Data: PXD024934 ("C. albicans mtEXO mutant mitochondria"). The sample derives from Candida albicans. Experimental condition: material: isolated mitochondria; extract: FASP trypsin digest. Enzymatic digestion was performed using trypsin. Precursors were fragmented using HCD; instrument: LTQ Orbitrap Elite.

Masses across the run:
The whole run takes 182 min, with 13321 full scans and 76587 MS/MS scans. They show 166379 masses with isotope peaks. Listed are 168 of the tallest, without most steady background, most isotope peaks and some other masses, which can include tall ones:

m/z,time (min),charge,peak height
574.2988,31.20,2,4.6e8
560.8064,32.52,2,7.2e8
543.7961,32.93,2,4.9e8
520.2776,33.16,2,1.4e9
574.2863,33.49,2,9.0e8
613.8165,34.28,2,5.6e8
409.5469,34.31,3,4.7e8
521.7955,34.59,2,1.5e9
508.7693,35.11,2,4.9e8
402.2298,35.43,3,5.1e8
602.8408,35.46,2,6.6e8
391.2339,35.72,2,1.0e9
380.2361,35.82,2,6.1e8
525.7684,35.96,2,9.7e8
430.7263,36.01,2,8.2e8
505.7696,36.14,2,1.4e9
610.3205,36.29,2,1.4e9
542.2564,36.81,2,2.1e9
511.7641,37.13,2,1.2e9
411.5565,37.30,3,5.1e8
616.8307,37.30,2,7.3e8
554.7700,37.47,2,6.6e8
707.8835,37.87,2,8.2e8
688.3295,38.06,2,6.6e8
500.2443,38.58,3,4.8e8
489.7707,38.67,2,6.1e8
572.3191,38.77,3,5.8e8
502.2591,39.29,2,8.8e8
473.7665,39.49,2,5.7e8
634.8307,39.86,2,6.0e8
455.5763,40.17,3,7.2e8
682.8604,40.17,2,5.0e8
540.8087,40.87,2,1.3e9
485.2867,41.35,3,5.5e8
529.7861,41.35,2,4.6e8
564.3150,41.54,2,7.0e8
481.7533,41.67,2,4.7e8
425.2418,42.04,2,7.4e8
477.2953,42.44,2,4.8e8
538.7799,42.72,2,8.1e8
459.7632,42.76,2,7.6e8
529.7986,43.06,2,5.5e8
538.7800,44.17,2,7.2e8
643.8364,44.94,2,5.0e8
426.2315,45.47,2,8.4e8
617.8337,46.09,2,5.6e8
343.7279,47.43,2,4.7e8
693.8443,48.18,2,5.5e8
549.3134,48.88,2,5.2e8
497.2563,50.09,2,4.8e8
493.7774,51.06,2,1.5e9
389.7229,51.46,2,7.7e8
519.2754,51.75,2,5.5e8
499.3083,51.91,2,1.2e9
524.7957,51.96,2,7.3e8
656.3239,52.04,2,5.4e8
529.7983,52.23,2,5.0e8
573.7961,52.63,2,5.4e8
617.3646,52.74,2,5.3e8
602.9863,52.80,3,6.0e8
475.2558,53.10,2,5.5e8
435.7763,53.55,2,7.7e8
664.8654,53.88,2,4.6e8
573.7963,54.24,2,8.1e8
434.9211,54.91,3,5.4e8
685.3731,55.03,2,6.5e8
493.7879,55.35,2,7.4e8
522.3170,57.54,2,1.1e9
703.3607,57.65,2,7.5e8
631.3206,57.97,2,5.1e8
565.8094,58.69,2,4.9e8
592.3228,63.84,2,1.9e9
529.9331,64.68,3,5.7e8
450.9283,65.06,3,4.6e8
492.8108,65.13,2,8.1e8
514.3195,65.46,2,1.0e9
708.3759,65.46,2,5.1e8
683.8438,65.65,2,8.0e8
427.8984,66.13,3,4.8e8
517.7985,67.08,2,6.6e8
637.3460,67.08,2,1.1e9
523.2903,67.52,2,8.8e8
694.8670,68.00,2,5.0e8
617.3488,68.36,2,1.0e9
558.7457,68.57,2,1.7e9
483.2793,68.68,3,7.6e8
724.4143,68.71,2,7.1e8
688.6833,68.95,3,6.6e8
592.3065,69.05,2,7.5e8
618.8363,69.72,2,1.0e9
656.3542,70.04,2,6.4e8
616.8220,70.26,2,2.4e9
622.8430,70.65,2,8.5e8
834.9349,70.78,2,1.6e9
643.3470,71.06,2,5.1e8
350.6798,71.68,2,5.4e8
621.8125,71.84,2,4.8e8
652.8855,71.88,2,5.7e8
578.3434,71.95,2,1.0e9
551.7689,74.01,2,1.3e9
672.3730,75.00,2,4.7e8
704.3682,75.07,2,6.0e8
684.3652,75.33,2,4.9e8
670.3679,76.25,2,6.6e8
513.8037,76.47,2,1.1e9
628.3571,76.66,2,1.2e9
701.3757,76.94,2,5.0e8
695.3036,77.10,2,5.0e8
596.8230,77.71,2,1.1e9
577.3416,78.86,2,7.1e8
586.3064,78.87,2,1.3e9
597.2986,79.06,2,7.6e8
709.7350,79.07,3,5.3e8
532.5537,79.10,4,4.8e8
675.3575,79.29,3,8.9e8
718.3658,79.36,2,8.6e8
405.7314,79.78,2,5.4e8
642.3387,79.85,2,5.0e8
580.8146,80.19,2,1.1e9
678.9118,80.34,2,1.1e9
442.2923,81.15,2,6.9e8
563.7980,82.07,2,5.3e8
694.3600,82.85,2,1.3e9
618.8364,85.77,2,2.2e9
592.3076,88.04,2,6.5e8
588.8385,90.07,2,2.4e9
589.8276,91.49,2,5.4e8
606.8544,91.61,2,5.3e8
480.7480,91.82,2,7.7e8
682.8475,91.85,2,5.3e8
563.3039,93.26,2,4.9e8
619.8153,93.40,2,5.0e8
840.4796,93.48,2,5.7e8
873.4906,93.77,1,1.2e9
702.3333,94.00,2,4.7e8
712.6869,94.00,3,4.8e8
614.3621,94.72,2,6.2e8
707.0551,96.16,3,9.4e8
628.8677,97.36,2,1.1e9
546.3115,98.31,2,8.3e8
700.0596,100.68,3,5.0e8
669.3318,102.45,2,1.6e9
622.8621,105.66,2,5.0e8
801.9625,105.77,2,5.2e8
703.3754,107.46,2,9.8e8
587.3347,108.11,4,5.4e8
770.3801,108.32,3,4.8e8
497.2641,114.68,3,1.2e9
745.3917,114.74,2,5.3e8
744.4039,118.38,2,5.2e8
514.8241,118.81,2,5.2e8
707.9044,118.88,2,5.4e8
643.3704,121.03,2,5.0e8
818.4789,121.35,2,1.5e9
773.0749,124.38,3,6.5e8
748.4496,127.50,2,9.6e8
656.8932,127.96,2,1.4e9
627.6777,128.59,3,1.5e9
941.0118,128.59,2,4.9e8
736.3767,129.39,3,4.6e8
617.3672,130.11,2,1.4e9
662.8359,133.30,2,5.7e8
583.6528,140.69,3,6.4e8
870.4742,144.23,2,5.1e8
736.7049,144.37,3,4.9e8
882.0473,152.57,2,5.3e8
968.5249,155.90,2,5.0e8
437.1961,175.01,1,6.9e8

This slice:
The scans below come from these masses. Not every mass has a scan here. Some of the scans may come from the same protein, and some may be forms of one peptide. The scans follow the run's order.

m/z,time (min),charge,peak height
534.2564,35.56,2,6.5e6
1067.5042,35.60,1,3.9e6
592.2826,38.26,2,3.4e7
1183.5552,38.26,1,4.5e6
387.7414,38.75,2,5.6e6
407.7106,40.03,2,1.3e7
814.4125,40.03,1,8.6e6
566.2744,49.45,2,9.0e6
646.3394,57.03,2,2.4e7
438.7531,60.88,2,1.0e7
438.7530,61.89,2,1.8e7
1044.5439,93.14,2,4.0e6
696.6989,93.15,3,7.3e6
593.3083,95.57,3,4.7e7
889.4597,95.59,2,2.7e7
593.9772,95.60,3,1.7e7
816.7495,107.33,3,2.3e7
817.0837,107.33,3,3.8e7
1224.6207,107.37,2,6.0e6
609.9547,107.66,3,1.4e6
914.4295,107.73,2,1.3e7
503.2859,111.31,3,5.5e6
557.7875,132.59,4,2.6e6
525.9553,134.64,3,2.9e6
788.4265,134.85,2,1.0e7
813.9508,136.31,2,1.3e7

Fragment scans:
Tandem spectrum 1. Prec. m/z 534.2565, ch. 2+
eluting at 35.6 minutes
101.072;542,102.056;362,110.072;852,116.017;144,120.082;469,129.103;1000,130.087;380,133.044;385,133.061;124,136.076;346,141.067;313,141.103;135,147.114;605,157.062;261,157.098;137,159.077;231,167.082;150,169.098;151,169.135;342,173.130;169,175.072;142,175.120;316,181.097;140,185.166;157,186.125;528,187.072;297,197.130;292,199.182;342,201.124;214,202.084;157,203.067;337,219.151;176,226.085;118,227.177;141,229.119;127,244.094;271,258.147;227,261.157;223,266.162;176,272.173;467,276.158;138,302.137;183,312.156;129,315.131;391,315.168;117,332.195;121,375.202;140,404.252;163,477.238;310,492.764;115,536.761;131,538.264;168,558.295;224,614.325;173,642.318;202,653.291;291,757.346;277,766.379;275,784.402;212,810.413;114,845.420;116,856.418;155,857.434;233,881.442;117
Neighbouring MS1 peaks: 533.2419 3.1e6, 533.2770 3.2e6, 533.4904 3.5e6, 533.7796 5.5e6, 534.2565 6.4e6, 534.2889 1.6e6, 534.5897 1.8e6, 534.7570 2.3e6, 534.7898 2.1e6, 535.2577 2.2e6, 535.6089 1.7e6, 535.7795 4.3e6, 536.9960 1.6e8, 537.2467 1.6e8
Fragment assignments: [(147.114, "y1"), (261.157, "y2"), (375.202, "y3"), (538.264, "y4"), (653.291, "y5"), (766.379, "y6"), (203.067, "b2"), (302.137, "b3"), (129.103, "y1-H2O"), (130.087, "y1-NH3"), (175.072, "a2"), (136.076, "imm. Y")]
Proposed peptide: SDVIDYNNK (0.99)

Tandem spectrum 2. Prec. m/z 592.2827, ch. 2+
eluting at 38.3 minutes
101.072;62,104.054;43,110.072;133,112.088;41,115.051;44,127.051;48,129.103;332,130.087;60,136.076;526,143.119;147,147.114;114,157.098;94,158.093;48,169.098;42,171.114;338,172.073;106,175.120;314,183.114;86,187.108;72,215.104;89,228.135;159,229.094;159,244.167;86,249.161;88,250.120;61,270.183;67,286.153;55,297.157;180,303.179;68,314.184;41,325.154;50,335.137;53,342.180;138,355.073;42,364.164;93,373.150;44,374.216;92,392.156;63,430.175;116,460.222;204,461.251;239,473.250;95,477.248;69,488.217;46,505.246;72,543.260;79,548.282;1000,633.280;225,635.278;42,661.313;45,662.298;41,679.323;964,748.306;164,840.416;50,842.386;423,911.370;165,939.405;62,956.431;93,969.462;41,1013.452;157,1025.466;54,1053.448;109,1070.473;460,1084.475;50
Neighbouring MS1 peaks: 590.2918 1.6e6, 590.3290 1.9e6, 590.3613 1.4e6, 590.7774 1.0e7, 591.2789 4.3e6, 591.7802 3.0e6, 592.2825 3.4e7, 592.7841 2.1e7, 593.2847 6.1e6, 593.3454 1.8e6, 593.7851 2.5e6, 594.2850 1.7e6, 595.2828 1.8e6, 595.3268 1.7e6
Fragment assignments: [(175.120, "y1"), (303.179, "y2"), (374.216, "y3"), (461.251, "y4"), (548.282, "y5"), (679.323, "y6"), (842.386, "y7"), (956.431, "y8"), (1013.452, "y9"), (1070.473, "y10"), (171.114, "b2"), (228.135, "b3"), (342.180, "b4"), (505.246, "b5"), (158.093, "y1-NH3"), (286.153, "y2-NH3"), (661.313, "y6-H2O"), (662.298, "y6-NH3"), (939.405, "y8-NH3"), (1053.448, "y10-NH3"), (325.154, "b4-NH3"), (488.217, "b5-NH3"), (143.119, "a2"), (314.184, "a4"), (477.248, "a5"), (115.051, "internal GG"), (172.073, "internal GN"), (229.094, "internal GGN"), (335.137, "internal GNY"), (392.156, "internal GGNY"), (101.072, "imm. Q"), (104.054, "imm. M"), (112.088, "imm. R-NH3"), (136.076, "imm. Y")]
Proposed peptide: LGGNYMSSAQR (0.99)

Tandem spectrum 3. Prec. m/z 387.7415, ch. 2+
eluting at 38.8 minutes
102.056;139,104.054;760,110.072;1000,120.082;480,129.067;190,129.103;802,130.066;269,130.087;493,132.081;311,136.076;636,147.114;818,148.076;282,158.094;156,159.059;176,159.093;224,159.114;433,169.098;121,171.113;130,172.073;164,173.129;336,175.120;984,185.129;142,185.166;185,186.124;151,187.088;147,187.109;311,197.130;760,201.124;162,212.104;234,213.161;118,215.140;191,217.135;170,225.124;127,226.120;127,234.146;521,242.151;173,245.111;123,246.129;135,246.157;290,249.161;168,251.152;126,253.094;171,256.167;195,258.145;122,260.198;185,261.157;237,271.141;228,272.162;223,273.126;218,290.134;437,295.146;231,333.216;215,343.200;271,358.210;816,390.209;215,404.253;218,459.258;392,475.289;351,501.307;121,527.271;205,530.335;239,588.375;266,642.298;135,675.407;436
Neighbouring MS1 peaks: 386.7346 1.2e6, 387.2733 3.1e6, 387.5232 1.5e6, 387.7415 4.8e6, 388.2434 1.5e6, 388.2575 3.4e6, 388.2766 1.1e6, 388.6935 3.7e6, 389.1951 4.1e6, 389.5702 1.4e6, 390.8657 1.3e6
Fragment assignments: [(147.114, "y1"), (234.146, "y2"), (333.216, "y3"), (404.253, "y4"), (475.289, "y5"), (588.375, "y6"), (675.407, "y7"), (187.109, "b2"), (129.103, "y1-H2O"), (130.087, "y1-NH3"), (169.098, "b2-H2O"), (159.114, "a2"), (242.151, "internal AAV"), (256.167, "internal LAA"), (258.145, "internal AVS"), (272.162, "internal SLA"), (343.200, "internal SLAA")]
Proposed peptide: VSLAAVSK (0.99)

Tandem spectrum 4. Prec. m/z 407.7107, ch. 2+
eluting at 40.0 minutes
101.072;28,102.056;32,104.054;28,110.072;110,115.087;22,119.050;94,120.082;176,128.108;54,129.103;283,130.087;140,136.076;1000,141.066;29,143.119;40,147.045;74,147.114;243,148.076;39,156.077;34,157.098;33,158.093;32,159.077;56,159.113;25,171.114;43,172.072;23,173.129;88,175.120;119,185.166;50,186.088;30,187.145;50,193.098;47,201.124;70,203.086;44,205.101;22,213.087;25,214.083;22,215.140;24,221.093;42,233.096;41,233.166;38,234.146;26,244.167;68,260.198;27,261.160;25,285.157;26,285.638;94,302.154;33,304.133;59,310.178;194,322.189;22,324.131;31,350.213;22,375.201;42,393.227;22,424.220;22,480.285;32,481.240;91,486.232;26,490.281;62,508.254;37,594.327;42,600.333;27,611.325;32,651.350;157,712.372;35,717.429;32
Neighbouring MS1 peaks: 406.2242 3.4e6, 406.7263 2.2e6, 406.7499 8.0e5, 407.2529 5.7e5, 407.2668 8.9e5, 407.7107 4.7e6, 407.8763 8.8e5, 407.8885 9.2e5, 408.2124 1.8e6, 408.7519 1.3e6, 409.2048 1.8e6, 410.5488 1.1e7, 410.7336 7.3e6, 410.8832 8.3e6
Fragment assignments: [(147.114, "y1"), (310.178, "y2"), (424.220, "y3"), (481.240, "y4"), (594.327, "y5"), (651.350, "y6"), (221.093, "b2"), (129.103, "y1-H2O"), (130.087, "y1-NH3"), (193.098, "a2"), (143.119, "internal GL-CO"), (171.114, "internal GL"), (172.072, "internal GN"), (285.157, "internal LGN"), (136.076, "imm. Y")]
Proposed peptide: YGLGNYK (0.99)

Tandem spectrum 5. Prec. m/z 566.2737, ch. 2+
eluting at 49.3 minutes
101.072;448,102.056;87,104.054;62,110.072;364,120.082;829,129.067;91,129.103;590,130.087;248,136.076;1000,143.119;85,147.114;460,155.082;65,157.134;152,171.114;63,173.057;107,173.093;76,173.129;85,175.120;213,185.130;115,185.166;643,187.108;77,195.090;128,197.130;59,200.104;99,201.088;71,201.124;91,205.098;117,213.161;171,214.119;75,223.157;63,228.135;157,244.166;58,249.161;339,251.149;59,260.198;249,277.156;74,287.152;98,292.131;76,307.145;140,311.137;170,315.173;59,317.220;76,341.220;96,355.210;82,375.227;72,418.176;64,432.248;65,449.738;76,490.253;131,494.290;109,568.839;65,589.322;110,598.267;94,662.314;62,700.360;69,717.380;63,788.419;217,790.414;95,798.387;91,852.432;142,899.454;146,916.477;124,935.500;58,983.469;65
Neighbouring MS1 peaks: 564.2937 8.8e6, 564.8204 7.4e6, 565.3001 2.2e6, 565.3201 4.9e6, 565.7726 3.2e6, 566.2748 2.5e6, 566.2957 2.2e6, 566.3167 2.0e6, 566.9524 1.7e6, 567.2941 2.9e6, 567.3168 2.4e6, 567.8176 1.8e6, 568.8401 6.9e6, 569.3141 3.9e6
Fragment assignments: [(147.114, "y1"), (307.145, "y2"), (598.267, "y4"), (798.387, "y6"), (983.469, "y8"), (205.098, "b2"), (129.103, "y1-H2O"), (130.087, "y1-NH3"), (418.176, "y3-NH3"), (101.072, "imm. Q"), (120.082, "imm. F"), (136.076, "imm. Y")]
Proposed peptide: FGQSLYQC(+57.02)K via the M+1 peak (0.99)

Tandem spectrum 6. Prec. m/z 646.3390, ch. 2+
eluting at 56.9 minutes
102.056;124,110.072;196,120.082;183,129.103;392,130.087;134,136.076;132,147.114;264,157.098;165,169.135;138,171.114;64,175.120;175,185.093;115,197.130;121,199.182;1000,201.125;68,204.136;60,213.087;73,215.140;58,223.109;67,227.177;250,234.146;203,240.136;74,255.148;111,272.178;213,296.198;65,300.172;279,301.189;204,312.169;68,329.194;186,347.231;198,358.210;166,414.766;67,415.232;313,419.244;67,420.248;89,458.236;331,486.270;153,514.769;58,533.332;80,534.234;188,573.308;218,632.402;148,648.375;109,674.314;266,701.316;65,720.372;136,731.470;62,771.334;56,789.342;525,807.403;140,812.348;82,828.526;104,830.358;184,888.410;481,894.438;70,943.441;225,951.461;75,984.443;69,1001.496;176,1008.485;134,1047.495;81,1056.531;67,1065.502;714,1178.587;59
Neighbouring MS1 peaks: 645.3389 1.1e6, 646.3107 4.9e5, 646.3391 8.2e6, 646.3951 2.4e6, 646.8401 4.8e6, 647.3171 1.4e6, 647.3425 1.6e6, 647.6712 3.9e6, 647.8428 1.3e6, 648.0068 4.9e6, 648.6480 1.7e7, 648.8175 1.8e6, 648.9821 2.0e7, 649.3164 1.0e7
Fragment assignments: [(147.114, "y1"), (204.136, "y2"), (301.189, "y3"), (358.210, "y4"), (415.232, "y5"), (486.270, "y6"), (573.308, "y7"), (720.372, "y8"), (807.403, "y9"), (894.438, "y10"), (951.461, "y11"), (1008.485, "y12"), (1065.502, "y13"), (1178.587, "y14"), (227.177, "b2"), (129.103, "y1-H2O"), (130.087, "y1-NH3"), (1047.495, "y13-H2O"), (199.182, "a2"), (120.082, "imm. F")]
Proposed peptide: LLGGGSSFSAGGPGK (0.99)

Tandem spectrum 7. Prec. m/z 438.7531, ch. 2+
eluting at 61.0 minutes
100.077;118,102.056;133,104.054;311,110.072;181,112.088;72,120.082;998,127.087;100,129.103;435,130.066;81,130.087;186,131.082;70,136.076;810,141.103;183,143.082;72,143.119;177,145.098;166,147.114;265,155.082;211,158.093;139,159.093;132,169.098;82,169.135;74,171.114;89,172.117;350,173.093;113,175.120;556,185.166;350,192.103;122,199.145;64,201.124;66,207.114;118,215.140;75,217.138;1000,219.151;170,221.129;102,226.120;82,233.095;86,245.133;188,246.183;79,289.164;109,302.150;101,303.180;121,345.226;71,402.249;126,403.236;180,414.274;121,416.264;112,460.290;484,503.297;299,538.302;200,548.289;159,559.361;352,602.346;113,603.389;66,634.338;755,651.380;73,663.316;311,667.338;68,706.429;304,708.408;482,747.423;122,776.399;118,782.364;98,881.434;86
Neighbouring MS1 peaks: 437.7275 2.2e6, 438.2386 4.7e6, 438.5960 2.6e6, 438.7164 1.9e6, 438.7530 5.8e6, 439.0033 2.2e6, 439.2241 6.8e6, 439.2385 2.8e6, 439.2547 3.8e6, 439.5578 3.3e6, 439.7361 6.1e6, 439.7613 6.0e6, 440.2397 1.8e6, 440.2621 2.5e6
Fragment assignments: [(175.120, "y1"), (538.302, "y4"), (651.380, "y5"), (708.408, "y6"), (403.236, "y7++"), (169.098, "b2"), (226.120, "b3"), (158.093, "y1-NH3"), (141.103, "a2"), (112.088, "imm. R-NH3"), (136.076, "imm. Y")]
Proposed peptide: APGLSYLR (0.99)

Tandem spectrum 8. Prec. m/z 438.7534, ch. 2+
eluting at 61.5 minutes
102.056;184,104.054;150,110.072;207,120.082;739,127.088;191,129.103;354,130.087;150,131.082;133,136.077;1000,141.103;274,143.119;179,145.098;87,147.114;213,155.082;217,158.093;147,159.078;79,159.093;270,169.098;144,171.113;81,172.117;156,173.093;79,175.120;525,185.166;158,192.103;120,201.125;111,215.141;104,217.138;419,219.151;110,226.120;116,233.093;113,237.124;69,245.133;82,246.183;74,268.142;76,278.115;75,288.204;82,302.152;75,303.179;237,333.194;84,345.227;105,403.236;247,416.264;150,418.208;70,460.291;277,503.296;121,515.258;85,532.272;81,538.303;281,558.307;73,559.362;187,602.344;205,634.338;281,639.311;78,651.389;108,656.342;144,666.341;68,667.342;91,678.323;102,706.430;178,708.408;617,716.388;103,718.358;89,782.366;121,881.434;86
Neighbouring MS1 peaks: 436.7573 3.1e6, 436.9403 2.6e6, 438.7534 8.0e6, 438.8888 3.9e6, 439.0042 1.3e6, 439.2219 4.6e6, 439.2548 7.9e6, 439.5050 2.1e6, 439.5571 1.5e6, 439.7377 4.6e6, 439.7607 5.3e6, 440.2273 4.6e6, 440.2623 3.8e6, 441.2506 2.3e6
The same precursor as scan 7. Shared peaks include scan 7's b2, b3, y1, y4, y5, y6 and y7++.
Fragment assignments: [(175.120, "y1"), (288.204, "y2"), (538.303, "y4"), (651.389, "y5"), (708.408, "y6"), (403.236, "y7++"), (169.098, "b2"), (226.120, "b3"), (158.093, "y1-NH3"), (141.103, "a2"), (136.077, "imm. Y")]
Proposed peptide: APGLSYLR (0.99)

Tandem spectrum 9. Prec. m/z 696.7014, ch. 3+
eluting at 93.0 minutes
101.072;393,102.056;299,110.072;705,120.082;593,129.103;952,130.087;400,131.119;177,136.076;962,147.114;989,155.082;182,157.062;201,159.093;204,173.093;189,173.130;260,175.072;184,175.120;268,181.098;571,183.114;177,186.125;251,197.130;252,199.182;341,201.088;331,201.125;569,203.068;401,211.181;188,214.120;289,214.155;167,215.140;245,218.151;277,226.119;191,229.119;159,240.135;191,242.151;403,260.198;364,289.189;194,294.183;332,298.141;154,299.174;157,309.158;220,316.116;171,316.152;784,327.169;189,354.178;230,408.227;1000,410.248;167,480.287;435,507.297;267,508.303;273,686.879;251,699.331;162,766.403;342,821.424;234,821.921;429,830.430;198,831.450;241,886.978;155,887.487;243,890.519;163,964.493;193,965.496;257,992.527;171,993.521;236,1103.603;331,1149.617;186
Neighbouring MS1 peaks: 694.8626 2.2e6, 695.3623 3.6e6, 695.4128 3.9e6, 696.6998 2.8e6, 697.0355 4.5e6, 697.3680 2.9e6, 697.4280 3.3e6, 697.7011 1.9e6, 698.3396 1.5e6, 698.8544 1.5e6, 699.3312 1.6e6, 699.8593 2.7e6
Fragment assignments: [(147.114, "y1"), (260.198, "y2"), (1103.603, "y9"), (766.403, "y13++"), (830.430, "y14++"), (886.978, "y15++"), (203.068, "b2"), (316.152, "b3"), (129.103, "y1-H2O"), (130.087, "y1-NH3"), (821.424, "y14-H2O++"), (821.921, "y14-NH3++"), (992.527, "y17-NH3++"), (298.141, "b3-H2O"), (175.072, "a2"), (316.116, "internal AED"), (101.072, "imm. Q"), (102.056, "imm. E"), (887.487, "y15++ M+1")]
Proposed peptide: SDIIQAEDLSEEKQELLK (0.90)

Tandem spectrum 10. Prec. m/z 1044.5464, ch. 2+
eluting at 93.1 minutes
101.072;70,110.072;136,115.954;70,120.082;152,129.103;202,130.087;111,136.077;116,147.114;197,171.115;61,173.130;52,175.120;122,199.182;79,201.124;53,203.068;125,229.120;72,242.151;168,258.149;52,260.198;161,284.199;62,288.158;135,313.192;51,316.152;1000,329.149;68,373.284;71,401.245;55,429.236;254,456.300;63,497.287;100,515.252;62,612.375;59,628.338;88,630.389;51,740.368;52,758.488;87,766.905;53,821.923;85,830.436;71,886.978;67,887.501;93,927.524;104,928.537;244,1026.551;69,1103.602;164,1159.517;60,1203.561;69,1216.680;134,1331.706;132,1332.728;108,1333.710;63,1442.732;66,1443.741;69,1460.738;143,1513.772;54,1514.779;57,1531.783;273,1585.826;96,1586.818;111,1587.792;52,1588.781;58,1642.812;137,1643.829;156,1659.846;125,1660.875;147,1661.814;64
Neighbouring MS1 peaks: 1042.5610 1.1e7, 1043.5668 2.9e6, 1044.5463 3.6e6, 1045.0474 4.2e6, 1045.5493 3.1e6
The same neutral mass as scan 9, at another charge and at about the same time. Recurring here: that scan's b2, b3, y1, y2, y9, y14++ and y15++.
Fragment assignments: [(147.114, "y1"), (260.198, "y2"), (373.284, "y3"), (630.389, "y5"), (758.488, "y6"), (1103.602, "y9"), (1216.680, "y10"), (1331.706, "y11"), (1460.738, "y12"), (1531.783, "y13"), (1659.846, "y14"), (830.436, "y14++"), (886.978, "y15++"), (203.068, "b2"), (316.152, "b3"), (429.236, "b4"), (628.338, "b6"), (129.103, "y1-H2O"), (130.087, "y1-NH3"), (612.375, "y5-H2O"), (1442.732, "y12-H2O"), (1443.741, "y12-NH3"), (1513.772, "y13-H2O"), (1514.779, "y13-NH3"), (1642.812, "y14-NH3"), (821.923, "y14-NH3++"), (288.158, "a3"), (401.245, "a4"), (173.130, "internal LS-CO"), (201.124, "internal LS"), (229.120, "internal DI"), (242.151, "internal IQ"), (258.149, "internal EK"), (329.149, "internal QAE"), (515.252, "internal EEKQ"), (101.072, "imm. Q"), (1643.829, "y14-NH3 M+1")]
Proposed peptide: SDIIQAEDLSEEKQELLK (0.99)

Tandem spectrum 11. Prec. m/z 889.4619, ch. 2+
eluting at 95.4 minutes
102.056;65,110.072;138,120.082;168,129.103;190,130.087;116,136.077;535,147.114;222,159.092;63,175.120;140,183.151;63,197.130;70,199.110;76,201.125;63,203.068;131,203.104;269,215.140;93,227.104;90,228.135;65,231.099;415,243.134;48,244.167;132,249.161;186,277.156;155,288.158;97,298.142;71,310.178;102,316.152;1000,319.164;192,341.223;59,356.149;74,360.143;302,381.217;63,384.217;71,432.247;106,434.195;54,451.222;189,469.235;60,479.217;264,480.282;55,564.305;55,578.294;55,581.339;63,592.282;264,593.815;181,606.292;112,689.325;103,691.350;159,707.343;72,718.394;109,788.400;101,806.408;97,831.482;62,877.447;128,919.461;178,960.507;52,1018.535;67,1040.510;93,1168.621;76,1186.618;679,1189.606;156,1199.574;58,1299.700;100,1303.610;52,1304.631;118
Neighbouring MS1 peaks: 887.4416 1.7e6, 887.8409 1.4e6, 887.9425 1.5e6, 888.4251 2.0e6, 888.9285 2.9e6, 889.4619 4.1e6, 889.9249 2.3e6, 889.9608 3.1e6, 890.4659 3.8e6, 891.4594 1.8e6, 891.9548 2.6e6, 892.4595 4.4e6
Fragment assignments: [(147.114, "y1"), (310.178, "y2"), (381.217, "y3"), (480.282, "y4"), (581.339, "y5"), (718.394, "y6"), (831.482, "y7"), (1186.618, "y10"), (593.815, "y10++"), (1299.700, "y11"), (203.068, "b2"), (316.152, "b3"), (479.217, "b4"), (129.103, "y1-H2O"), (130.087, "y1-NH3"), (564.305, "y5-NH3"), (1168.621, "y10-H2O"), (298.142, "b3-H2O"), (288.158, "a3"), (451.222, "a4"), (199.110, "internal PE-CO"), (201.125, "internal TV"), (215.140, "internal EL-CO"), (227.104, "internal PE"), (243.134, "internal EL"), (249.161, "internal LY-CO"), (277.156, "internal LY"), (356.149, "internal PEE"), (469.235, "internal LPEE"), (606.292, "internal PEELH"), (707.343, "internal PEELHT"), (102.056, "imm. E"), (110.072, "imm. H"), (136.077, "imm. Y")]
Proposed peptide: SDLYLPEELHTVAYK (0.99)
Likely also present: TEELNGNVDIVC(+57.02)IGDK, charge 2, m/z 888.44; its peaks: b2 231.099, y3 319.164, b3 360.143, y4 432.247, y5 592.282, y6 691.350, y8 919.461, y9 1018.535

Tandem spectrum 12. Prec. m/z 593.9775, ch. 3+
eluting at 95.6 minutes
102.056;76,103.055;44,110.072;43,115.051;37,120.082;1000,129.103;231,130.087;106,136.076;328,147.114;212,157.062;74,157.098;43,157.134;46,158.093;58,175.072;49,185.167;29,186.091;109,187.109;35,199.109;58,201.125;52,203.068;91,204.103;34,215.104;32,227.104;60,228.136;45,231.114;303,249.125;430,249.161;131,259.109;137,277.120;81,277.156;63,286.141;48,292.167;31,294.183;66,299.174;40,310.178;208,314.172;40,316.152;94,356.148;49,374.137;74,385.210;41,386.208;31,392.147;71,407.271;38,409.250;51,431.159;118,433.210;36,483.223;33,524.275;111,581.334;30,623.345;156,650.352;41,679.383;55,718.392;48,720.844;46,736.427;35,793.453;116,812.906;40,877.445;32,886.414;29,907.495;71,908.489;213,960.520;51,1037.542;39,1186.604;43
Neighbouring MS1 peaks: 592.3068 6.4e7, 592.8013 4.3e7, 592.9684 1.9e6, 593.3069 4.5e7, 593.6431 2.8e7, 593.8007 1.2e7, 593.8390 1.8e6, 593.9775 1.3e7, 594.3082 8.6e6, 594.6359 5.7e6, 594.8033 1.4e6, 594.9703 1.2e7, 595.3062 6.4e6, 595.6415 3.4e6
Fragment assignments: [(147.114, "y1"), (310.178, "y2"), (581.334, "y5"), (718.392, "y6"), (960.520, "y8"), (650.352, "y11++"), (203.068, "b2"), (316.152, "b3"), (129.103, "y1-H2O"), (130.087, "y1-NH3"), (292.167, "y2-H2O"), (175.072, "a2"), (356.148, "internal PEE"), (102.056, "imm. E"), (110.072, "imm. H"), (136.076, "imm. Y")]
Proposed peptide: SDLYLPEELHTVAYK via the M+2 peak (0.99)

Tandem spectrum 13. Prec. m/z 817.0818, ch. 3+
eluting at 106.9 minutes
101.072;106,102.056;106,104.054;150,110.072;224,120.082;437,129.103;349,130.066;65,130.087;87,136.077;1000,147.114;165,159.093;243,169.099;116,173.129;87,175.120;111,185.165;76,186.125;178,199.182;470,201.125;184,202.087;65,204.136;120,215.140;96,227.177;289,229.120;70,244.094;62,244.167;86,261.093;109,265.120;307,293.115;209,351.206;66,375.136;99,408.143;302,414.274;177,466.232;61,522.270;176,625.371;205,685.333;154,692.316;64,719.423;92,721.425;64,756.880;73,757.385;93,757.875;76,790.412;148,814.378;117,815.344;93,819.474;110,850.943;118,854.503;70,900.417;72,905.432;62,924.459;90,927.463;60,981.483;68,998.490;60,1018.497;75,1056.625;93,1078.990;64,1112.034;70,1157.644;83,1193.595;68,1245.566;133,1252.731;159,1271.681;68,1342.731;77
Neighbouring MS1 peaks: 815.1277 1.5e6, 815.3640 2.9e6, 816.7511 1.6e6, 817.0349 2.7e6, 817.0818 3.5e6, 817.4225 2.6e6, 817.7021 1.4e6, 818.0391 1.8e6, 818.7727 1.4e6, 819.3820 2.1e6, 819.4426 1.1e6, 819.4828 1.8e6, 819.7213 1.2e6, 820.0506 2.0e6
Fragment assignments: [(147.114, "y1"), (414.274, "y4"), (625.371, "y6"), (854.503, "y8"), (1056.625, "y10"), (1157.644, "y11"), (1271.681, "y12"), (1342.731, "y13"), (850.943, "y16++"), (924.459, "y17++"), (981.483, "y18++"), (227.177, "b2"), (129.103, "y1-H2O"), (130.087, "y1-NH3"), (199.182, "a2"), (375.136, "internal MEN"), (102.056, "imm. E"), (104.054, "imm. M"), (120.082, "imm. F"), (159.093, "imm. W")]
Proposed peptide: LIMENFGDWANTTTTKPNPGIK via the M+1 peak (0.65); or LIMEN(+0.98)FGDWANTTTTKPNPGIK (0.20)

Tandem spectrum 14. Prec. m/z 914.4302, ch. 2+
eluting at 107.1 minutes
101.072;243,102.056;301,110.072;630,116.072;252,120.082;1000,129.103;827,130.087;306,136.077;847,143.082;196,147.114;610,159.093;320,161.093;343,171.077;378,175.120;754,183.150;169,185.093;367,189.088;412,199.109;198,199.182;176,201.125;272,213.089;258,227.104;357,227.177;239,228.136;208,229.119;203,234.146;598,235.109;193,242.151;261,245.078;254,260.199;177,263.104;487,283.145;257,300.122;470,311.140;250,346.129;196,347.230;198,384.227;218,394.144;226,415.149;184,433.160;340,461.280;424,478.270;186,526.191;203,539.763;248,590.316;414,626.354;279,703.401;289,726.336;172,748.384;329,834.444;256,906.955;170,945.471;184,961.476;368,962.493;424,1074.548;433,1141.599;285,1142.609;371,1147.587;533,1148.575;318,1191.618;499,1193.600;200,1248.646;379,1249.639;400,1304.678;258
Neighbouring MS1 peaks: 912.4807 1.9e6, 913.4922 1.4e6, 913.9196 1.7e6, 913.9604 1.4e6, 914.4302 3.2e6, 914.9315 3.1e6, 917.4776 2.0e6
Fragment assignments: [(147.114, "y1"), (234.146, "y2"), (347.230, "y3"), (461.280, "y4"), (590.316, "y5"), (703.401, "y6"), (834.444, "y7"), (962.493, "y8"), (1147.587, "y10"), (1248.646, "y11"), (189.088, "b2"), (433.160, "b4"), (129.103, "y1-H2O"), (130.087, "y1-NH3"), (945.471, "y8-NH3"), (171.077, "b2-H2O"), (300.122, "b3-H2O"), (415.149, "b4-H2O"), (161.093, "a2"), (346.129, "internal TED"), (101.072, "imm. Q"), (102.056, "imm. E"), (120.082, "imm. F"), (1249.639, "y11 M+1")]
Proposed peptide: STEDFTGQQMLENLSK (0.99)

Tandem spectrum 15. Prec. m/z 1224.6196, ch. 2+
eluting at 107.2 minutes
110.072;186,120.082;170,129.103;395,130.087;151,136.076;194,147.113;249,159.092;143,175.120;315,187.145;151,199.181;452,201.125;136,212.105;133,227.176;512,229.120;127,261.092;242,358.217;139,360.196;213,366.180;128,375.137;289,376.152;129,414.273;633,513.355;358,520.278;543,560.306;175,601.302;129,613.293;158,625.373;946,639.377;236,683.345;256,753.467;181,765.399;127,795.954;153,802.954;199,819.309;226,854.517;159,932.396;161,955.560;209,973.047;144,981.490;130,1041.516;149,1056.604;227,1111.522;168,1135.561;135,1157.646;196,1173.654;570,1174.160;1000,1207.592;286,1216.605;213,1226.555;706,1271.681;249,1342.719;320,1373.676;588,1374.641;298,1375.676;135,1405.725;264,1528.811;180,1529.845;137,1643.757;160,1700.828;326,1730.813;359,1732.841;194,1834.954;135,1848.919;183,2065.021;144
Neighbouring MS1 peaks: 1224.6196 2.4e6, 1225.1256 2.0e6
Fragment assignments: [(147.113, "y1"), (414.273, "y4"), (625.373, "y6"), (753.467, "y7"), (854.517, "y8"), (955.560, "y9"), (1056.604, "y10"), (1157.646, "y11"), (1271.681, "y12"), (1342.719, "y13"), (1528.811, "y14"), (1700.828, "y16"), (981.490, "y18++"), (1111.522, "y20++"), (227.176, "b2"), (358.217, "b3"), (601.302, "b5"), (129.103, "y1-H2O"), (130.087, "y1-NH3"), (1374.641, "b12-H2O"), (199.181, "a2"), (366.180, "internal PNPG"), (375.137, "internal MEN"), (120.082, "imm. F"), (159.092, "imm. W")]
Proposed peptide: LIMENFGDWANTTTTKPNPGIK (0.99)

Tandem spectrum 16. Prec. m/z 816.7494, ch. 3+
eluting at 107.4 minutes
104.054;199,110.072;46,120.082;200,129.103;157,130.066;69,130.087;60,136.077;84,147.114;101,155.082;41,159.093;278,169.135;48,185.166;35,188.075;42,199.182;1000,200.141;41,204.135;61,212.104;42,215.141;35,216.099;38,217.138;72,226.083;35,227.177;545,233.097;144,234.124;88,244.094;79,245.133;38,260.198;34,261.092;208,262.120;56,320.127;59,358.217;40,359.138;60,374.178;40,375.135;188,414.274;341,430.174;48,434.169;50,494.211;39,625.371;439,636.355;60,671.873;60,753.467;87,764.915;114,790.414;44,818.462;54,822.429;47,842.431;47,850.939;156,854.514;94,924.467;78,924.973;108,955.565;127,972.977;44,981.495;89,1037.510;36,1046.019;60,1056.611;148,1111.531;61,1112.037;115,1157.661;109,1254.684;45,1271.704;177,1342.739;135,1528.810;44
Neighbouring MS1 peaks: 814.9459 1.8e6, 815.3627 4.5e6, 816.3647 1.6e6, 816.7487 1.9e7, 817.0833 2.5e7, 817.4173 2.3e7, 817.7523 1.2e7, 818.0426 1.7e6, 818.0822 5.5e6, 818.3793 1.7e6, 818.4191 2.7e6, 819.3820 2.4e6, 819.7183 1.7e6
Same neutral mass as scan 15, in a different charge state and at about the same time. The peaks in common include scan 15's y9, y10, y11, y12, y13, y14, y18++ and y20++.
Fragment assignments: [(147.114, "y1"), (260.198, "y2"), (414.274, "y4"), (625.371, "y6"), (753.467, "y7"), (854.514, "y8"), (955.565, "y9"), (1056.611, "y10"), (1157.661, "y11"), (1271.704, "y12"), (636.355, "y12++"), (1342.739, "y13"), (671.873, "y13++"), (1528.810, "y14"), (764.915, "y14++"), (822.429, "y15++"), (850.939, "y16++"), (924.467, "y17++"), (981.495, "y18++"), (1046.019, "y19++"), (1111.531, "y20++"), (227.177, "b2"), (358.217, "b3"), (129.103, "y1-H2O"), (130.087, "y1-NH3"), (1254.684, "y12-NH3"), (842.431, "y16-NH3++"), (972.977, "y18-NH3++"), (1037.510, "y19-NH3++"), (199.182, "a2"), (155.082, "internal PG"), (212.104, "internal PN"), (216.099, "internal NT"), (217.138, "internal IM-CO"), (226.083, "internal EN-H2O"), (233.097, "internal ME-CO"), (234.124, "internal NF-CO"), (244.094, "internal EN"), (245.133, "internal IM"), (261.092, "internal ME"), (262.120, "internal NF"), (320.127, "internal FGD"), (359.138, "internal GDW"), (374.178, "internal IME"), (375.135, "internal MEN"), (430.174, "internal GDWA"), (434.169, "internal NFGD"), (104.054, "imm. M"), (120.082, "imm. F"), (159.093, "imm. W"), (924.973, "y17++ M+1"), (1112.037, "y20++ M+1")]
Proposed peptide: LIMENFGDWANTTTTKPNPGIK (0.99)

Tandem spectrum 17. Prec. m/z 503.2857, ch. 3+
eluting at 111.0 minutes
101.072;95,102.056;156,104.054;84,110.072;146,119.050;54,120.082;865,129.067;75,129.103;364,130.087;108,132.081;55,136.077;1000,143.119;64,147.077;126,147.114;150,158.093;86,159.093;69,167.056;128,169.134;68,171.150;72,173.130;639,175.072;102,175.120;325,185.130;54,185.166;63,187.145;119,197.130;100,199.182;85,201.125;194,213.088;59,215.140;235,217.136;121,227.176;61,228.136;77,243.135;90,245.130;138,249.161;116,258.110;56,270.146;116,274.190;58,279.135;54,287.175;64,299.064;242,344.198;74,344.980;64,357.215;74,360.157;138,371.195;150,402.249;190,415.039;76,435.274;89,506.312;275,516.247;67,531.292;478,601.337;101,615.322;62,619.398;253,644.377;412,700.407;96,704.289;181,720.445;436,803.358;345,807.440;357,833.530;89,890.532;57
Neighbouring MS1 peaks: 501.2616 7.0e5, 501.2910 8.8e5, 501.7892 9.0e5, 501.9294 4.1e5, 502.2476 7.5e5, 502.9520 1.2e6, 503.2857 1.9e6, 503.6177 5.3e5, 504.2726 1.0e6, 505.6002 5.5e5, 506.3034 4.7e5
Fragment assignments: [(175.120, "y1"), (274.190, "y2"), (402.249, "y3"), (531.292, "y4"), (644.377, "y5"), (807.440, "y6"), (357.215, "b3"), (601.337, "b5"), (700.407, "b6"), (158.093, "y1-NH3"), (344.198, "internal PFV"), (360.157, "internal DPF"), (371.195, "internal LEQ"), (101.072, "imm. Q"), (102.056, "imm. E"), (120.082, "imm. F"), (136.077, "imm. Y")]
Proposed peptide: LKDPFVYLEQVR via the M+1 peak (0.99)

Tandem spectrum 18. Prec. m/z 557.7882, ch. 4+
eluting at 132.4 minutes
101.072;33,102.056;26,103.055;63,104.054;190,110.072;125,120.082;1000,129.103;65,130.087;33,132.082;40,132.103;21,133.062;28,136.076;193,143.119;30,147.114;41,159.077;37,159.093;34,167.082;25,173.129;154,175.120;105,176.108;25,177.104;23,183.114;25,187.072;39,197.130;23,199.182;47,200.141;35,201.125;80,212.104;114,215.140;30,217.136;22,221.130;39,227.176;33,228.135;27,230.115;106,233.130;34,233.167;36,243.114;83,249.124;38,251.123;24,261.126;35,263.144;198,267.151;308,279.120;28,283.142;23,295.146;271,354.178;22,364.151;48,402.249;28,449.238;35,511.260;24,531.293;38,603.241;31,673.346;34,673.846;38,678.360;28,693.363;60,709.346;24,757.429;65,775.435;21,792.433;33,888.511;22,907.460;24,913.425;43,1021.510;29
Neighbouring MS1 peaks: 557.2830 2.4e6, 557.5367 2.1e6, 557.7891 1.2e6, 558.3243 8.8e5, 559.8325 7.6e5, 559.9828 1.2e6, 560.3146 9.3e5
Fragment assignments: [(175.120, "y1"), (693.363, "y5"), (792.433, "y6"), (907.460, "y7"), (1021.510, "y8"), (511.260, "y8++"), (673.346, "y11++"), (449.238, "y11+++"), (249.124, "b2"), (364.151, "b3"), (221.130, "a2"), (173.129, "internal LS-CO"), (183.114, "internal LS-H2O"), (199.182, "internal LL-CO"), (200.141, "internal NI-CO"), (201.125, "internal LS"), (212.104, "internal PN"), (227.176, "internal LL"), (228.135, "internal NI"), (110.072, "imm. H"), (120.082, "imm. F"), (673.846, "y11++ M+1")]
Proposed peptide: FTDLLSGFPNINDVHPFHR via the M+2 peak (0.90)

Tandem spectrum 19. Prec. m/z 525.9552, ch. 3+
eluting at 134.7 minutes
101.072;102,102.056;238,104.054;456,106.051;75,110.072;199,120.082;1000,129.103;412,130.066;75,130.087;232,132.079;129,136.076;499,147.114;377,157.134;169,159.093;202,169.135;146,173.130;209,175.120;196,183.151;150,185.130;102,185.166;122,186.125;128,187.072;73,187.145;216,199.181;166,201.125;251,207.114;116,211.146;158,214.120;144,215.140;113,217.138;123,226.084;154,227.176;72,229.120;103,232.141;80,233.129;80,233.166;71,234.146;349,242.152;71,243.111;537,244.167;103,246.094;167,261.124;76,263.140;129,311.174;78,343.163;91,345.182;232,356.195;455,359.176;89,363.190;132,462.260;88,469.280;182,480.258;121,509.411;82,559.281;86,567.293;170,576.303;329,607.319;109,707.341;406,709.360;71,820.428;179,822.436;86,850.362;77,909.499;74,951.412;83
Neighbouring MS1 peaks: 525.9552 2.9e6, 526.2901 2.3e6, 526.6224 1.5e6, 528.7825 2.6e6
Fragment assignments: [(147.114, "y1"), (234.146, "y2"), (363.190, "y3"), (462.260, "y4"), (576.303, "y5"), (707.341, "y6"), (820.428, "y7"), (243.111, "b2"), (356.195, "b3"), (469.280, "b4"), (129.103, "y1-H2O"), (130.087, "y1-NH3"), (345.182, "y3-H2O"), (559.281, "y5-NH3"), (226.084, "b2-NH3"), (343.163, "internal NVE"), (359.176, "internal LMN"), (101.072, "imm. Q"), (102.056, "imm. E"), (104.054, "imm. M")]
Proposed peptide: NQLISSLLMNVESK (0.99)

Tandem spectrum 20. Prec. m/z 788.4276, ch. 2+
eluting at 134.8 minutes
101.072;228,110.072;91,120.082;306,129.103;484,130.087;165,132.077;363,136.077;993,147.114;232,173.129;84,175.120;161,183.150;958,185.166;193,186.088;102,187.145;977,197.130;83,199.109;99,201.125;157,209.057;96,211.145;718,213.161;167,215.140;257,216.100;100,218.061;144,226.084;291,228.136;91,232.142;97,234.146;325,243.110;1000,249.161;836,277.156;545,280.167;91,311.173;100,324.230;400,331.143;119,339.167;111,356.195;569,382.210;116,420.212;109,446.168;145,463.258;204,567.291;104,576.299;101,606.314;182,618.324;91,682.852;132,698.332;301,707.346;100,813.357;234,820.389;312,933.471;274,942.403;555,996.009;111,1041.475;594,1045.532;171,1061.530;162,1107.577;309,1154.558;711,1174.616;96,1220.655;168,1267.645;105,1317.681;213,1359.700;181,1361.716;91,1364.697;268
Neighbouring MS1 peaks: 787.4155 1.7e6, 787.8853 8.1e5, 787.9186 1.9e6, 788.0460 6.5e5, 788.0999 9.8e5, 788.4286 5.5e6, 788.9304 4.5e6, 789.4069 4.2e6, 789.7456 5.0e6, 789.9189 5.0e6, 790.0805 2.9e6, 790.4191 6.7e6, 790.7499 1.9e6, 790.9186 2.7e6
The same neutral mass as scan 19, at another charge and at about the same time. The peaks in common include scan 19's b2, b3, y1, y2, y5 and y6.
Fragment assignments: [(147.114, "y1"), (234.146, "y2"), (576.299, "y5"), (707.346, "y6"), (1107.577, "y10"), (1220.655, "y11"), (243.110, "b2"), (356.195, "b3"), (129.103, "y1-H2O"), (130.087, "y1-NH3"), (226.084, "b2-NH3"), (339.167, "b3-NH3"), (101.072, "imm. Q")]
Proposed peptide: NQLISSLLMNVESK (0.99)
Likely also present: TIGGALQISDNSELR, charge 2, m/z 787.42; its peaks: y1 175.120, b2 215.140, y5 618.324, y7 820.389, y8 933.471, y9 1061.530, y10 1174.616, y13 1359.700

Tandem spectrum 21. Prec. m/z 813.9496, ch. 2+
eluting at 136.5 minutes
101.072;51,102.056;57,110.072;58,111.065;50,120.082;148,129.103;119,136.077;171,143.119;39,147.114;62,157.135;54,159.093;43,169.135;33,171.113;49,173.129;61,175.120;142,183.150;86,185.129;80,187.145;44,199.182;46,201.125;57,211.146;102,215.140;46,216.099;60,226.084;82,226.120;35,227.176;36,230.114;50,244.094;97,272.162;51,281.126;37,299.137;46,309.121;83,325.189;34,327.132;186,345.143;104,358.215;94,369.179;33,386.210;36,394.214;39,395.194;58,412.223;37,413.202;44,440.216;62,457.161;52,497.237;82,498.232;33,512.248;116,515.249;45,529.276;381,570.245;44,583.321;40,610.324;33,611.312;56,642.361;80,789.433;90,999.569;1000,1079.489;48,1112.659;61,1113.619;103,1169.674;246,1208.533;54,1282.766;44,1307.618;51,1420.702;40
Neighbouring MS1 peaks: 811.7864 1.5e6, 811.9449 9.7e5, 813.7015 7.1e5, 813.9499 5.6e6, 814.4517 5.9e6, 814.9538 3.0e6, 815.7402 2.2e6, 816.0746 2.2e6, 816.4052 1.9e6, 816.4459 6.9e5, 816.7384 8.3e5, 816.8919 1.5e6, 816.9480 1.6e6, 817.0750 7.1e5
Fragment assignments: [(175.120, "y1"), (529.276, "y4"), (642.361, "y5"), (789.433, "y6"), (999.569, "y8"), (1112.659, "y9"), (1169.674, "y10"), (1282.766, "y11"), (244.094, "b2"), (345.143, "b3"), (515.249, "b5"), (512.248, "y4-NH3"), (226.084, "b2-H2O"), (327.132, "b3-H2O"), (440.216, "b4-H2O"), (497.237, "b5-H2O"), (610.324, "b6-H2O"), (611.312, "b6-NH3"), (102.056, "a1"), (216.099, "a2"), (143.119, "internal LG-CO"), (171.113, "internal LG"), (183.150, "internal LP-CO"), (187.145, "internal TL-CO"), (211.146, "internal LP"), (215.140, "internal TL"), (226.120, "internal PQ"), (272.162, "internal TLG"), (358.215, "internal PLF"), (101.072, "imm. Q"), (120.082, "imm. F")]
Proposed peptide: ENTLGLPLFIPQER (0.99)

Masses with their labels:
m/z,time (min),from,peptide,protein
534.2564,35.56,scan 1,SDVIDYNNK,MAS2
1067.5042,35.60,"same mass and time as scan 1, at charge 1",SDVIDYNNK,MAS2
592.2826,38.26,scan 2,LGGNYMSSAQR,MAS2
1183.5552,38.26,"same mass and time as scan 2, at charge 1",LGGNYMSSAQR,MAS2
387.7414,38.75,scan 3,VSLAAVSK,NOG1
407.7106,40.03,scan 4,YGLGNYK,MAS2
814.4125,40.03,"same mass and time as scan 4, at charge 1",YGLGNYK,MAS2
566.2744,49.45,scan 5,FGQSLYQC(+57.02)K via the M+1 peak,NOG1
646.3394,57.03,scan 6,LLGGGSSFSAGGPGK,MAS2
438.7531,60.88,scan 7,APGLSYLR,MAS2
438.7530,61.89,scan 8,APGLSYLR,MAS2
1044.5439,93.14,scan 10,SDIIQAEDLSEEKQELLK,NOG1
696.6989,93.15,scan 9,SDIIQAEDLSEEKQELLK,NOG1
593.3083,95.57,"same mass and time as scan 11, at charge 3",SDLYLPEELHTVAYK,MAS2
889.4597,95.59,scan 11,SDLYLPEELHTVAYK,MAS2
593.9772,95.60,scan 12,SDLYLPEELHTVAYK via the M+2 peak,MAS2
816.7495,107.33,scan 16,LIMENFGDWANTTTTKPNPGIK,MAS2
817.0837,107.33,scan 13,LIMENFGDWANTTTTKPNPGIK via the M+1 peak (uncertain),MAS2
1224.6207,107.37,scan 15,LIMENFGDWANTTTTKPNPGIK,MAS2
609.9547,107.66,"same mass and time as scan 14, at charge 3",STEDFTGQQMLENLSK,MAS2
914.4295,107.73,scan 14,STEDFTGQQMLENLSK,MAS2
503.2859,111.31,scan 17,LKDPFVYLEQVR via the M+1 peak,NOG1
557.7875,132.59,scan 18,FTDLLSGFPNINDVHPFHR via the M+2 peak,NOG1
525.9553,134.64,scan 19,NQLISSLLMNVESK,MAS2
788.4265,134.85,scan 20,NQLISSLLMNVESK,MAS2
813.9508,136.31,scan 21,ENTLGLPLFIPQER,MAS2

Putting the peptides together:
- Scans 1, 2, 4, 6, 7, 8, 11, 12, 13, 14, 15, 16, 19, 20 and 21: 10 peptides of Alpha-MPP (MAS2, A0A1D8PN84). These scans cover residues 80-87, 94-120, 173-201, 208-216, 238-259, 307-321, 399-412 and 492-498 of its 522 residues.
- Scans 3, 5, 9, 10, 17 and 18: 5 peptides of Nucleolar GTP-binding protein 1 (NOG1, A0A1D8PKD3). These scans cover residues 61-79, 93-100, 118-126, 143-154 and 290-307 of its 640 residues.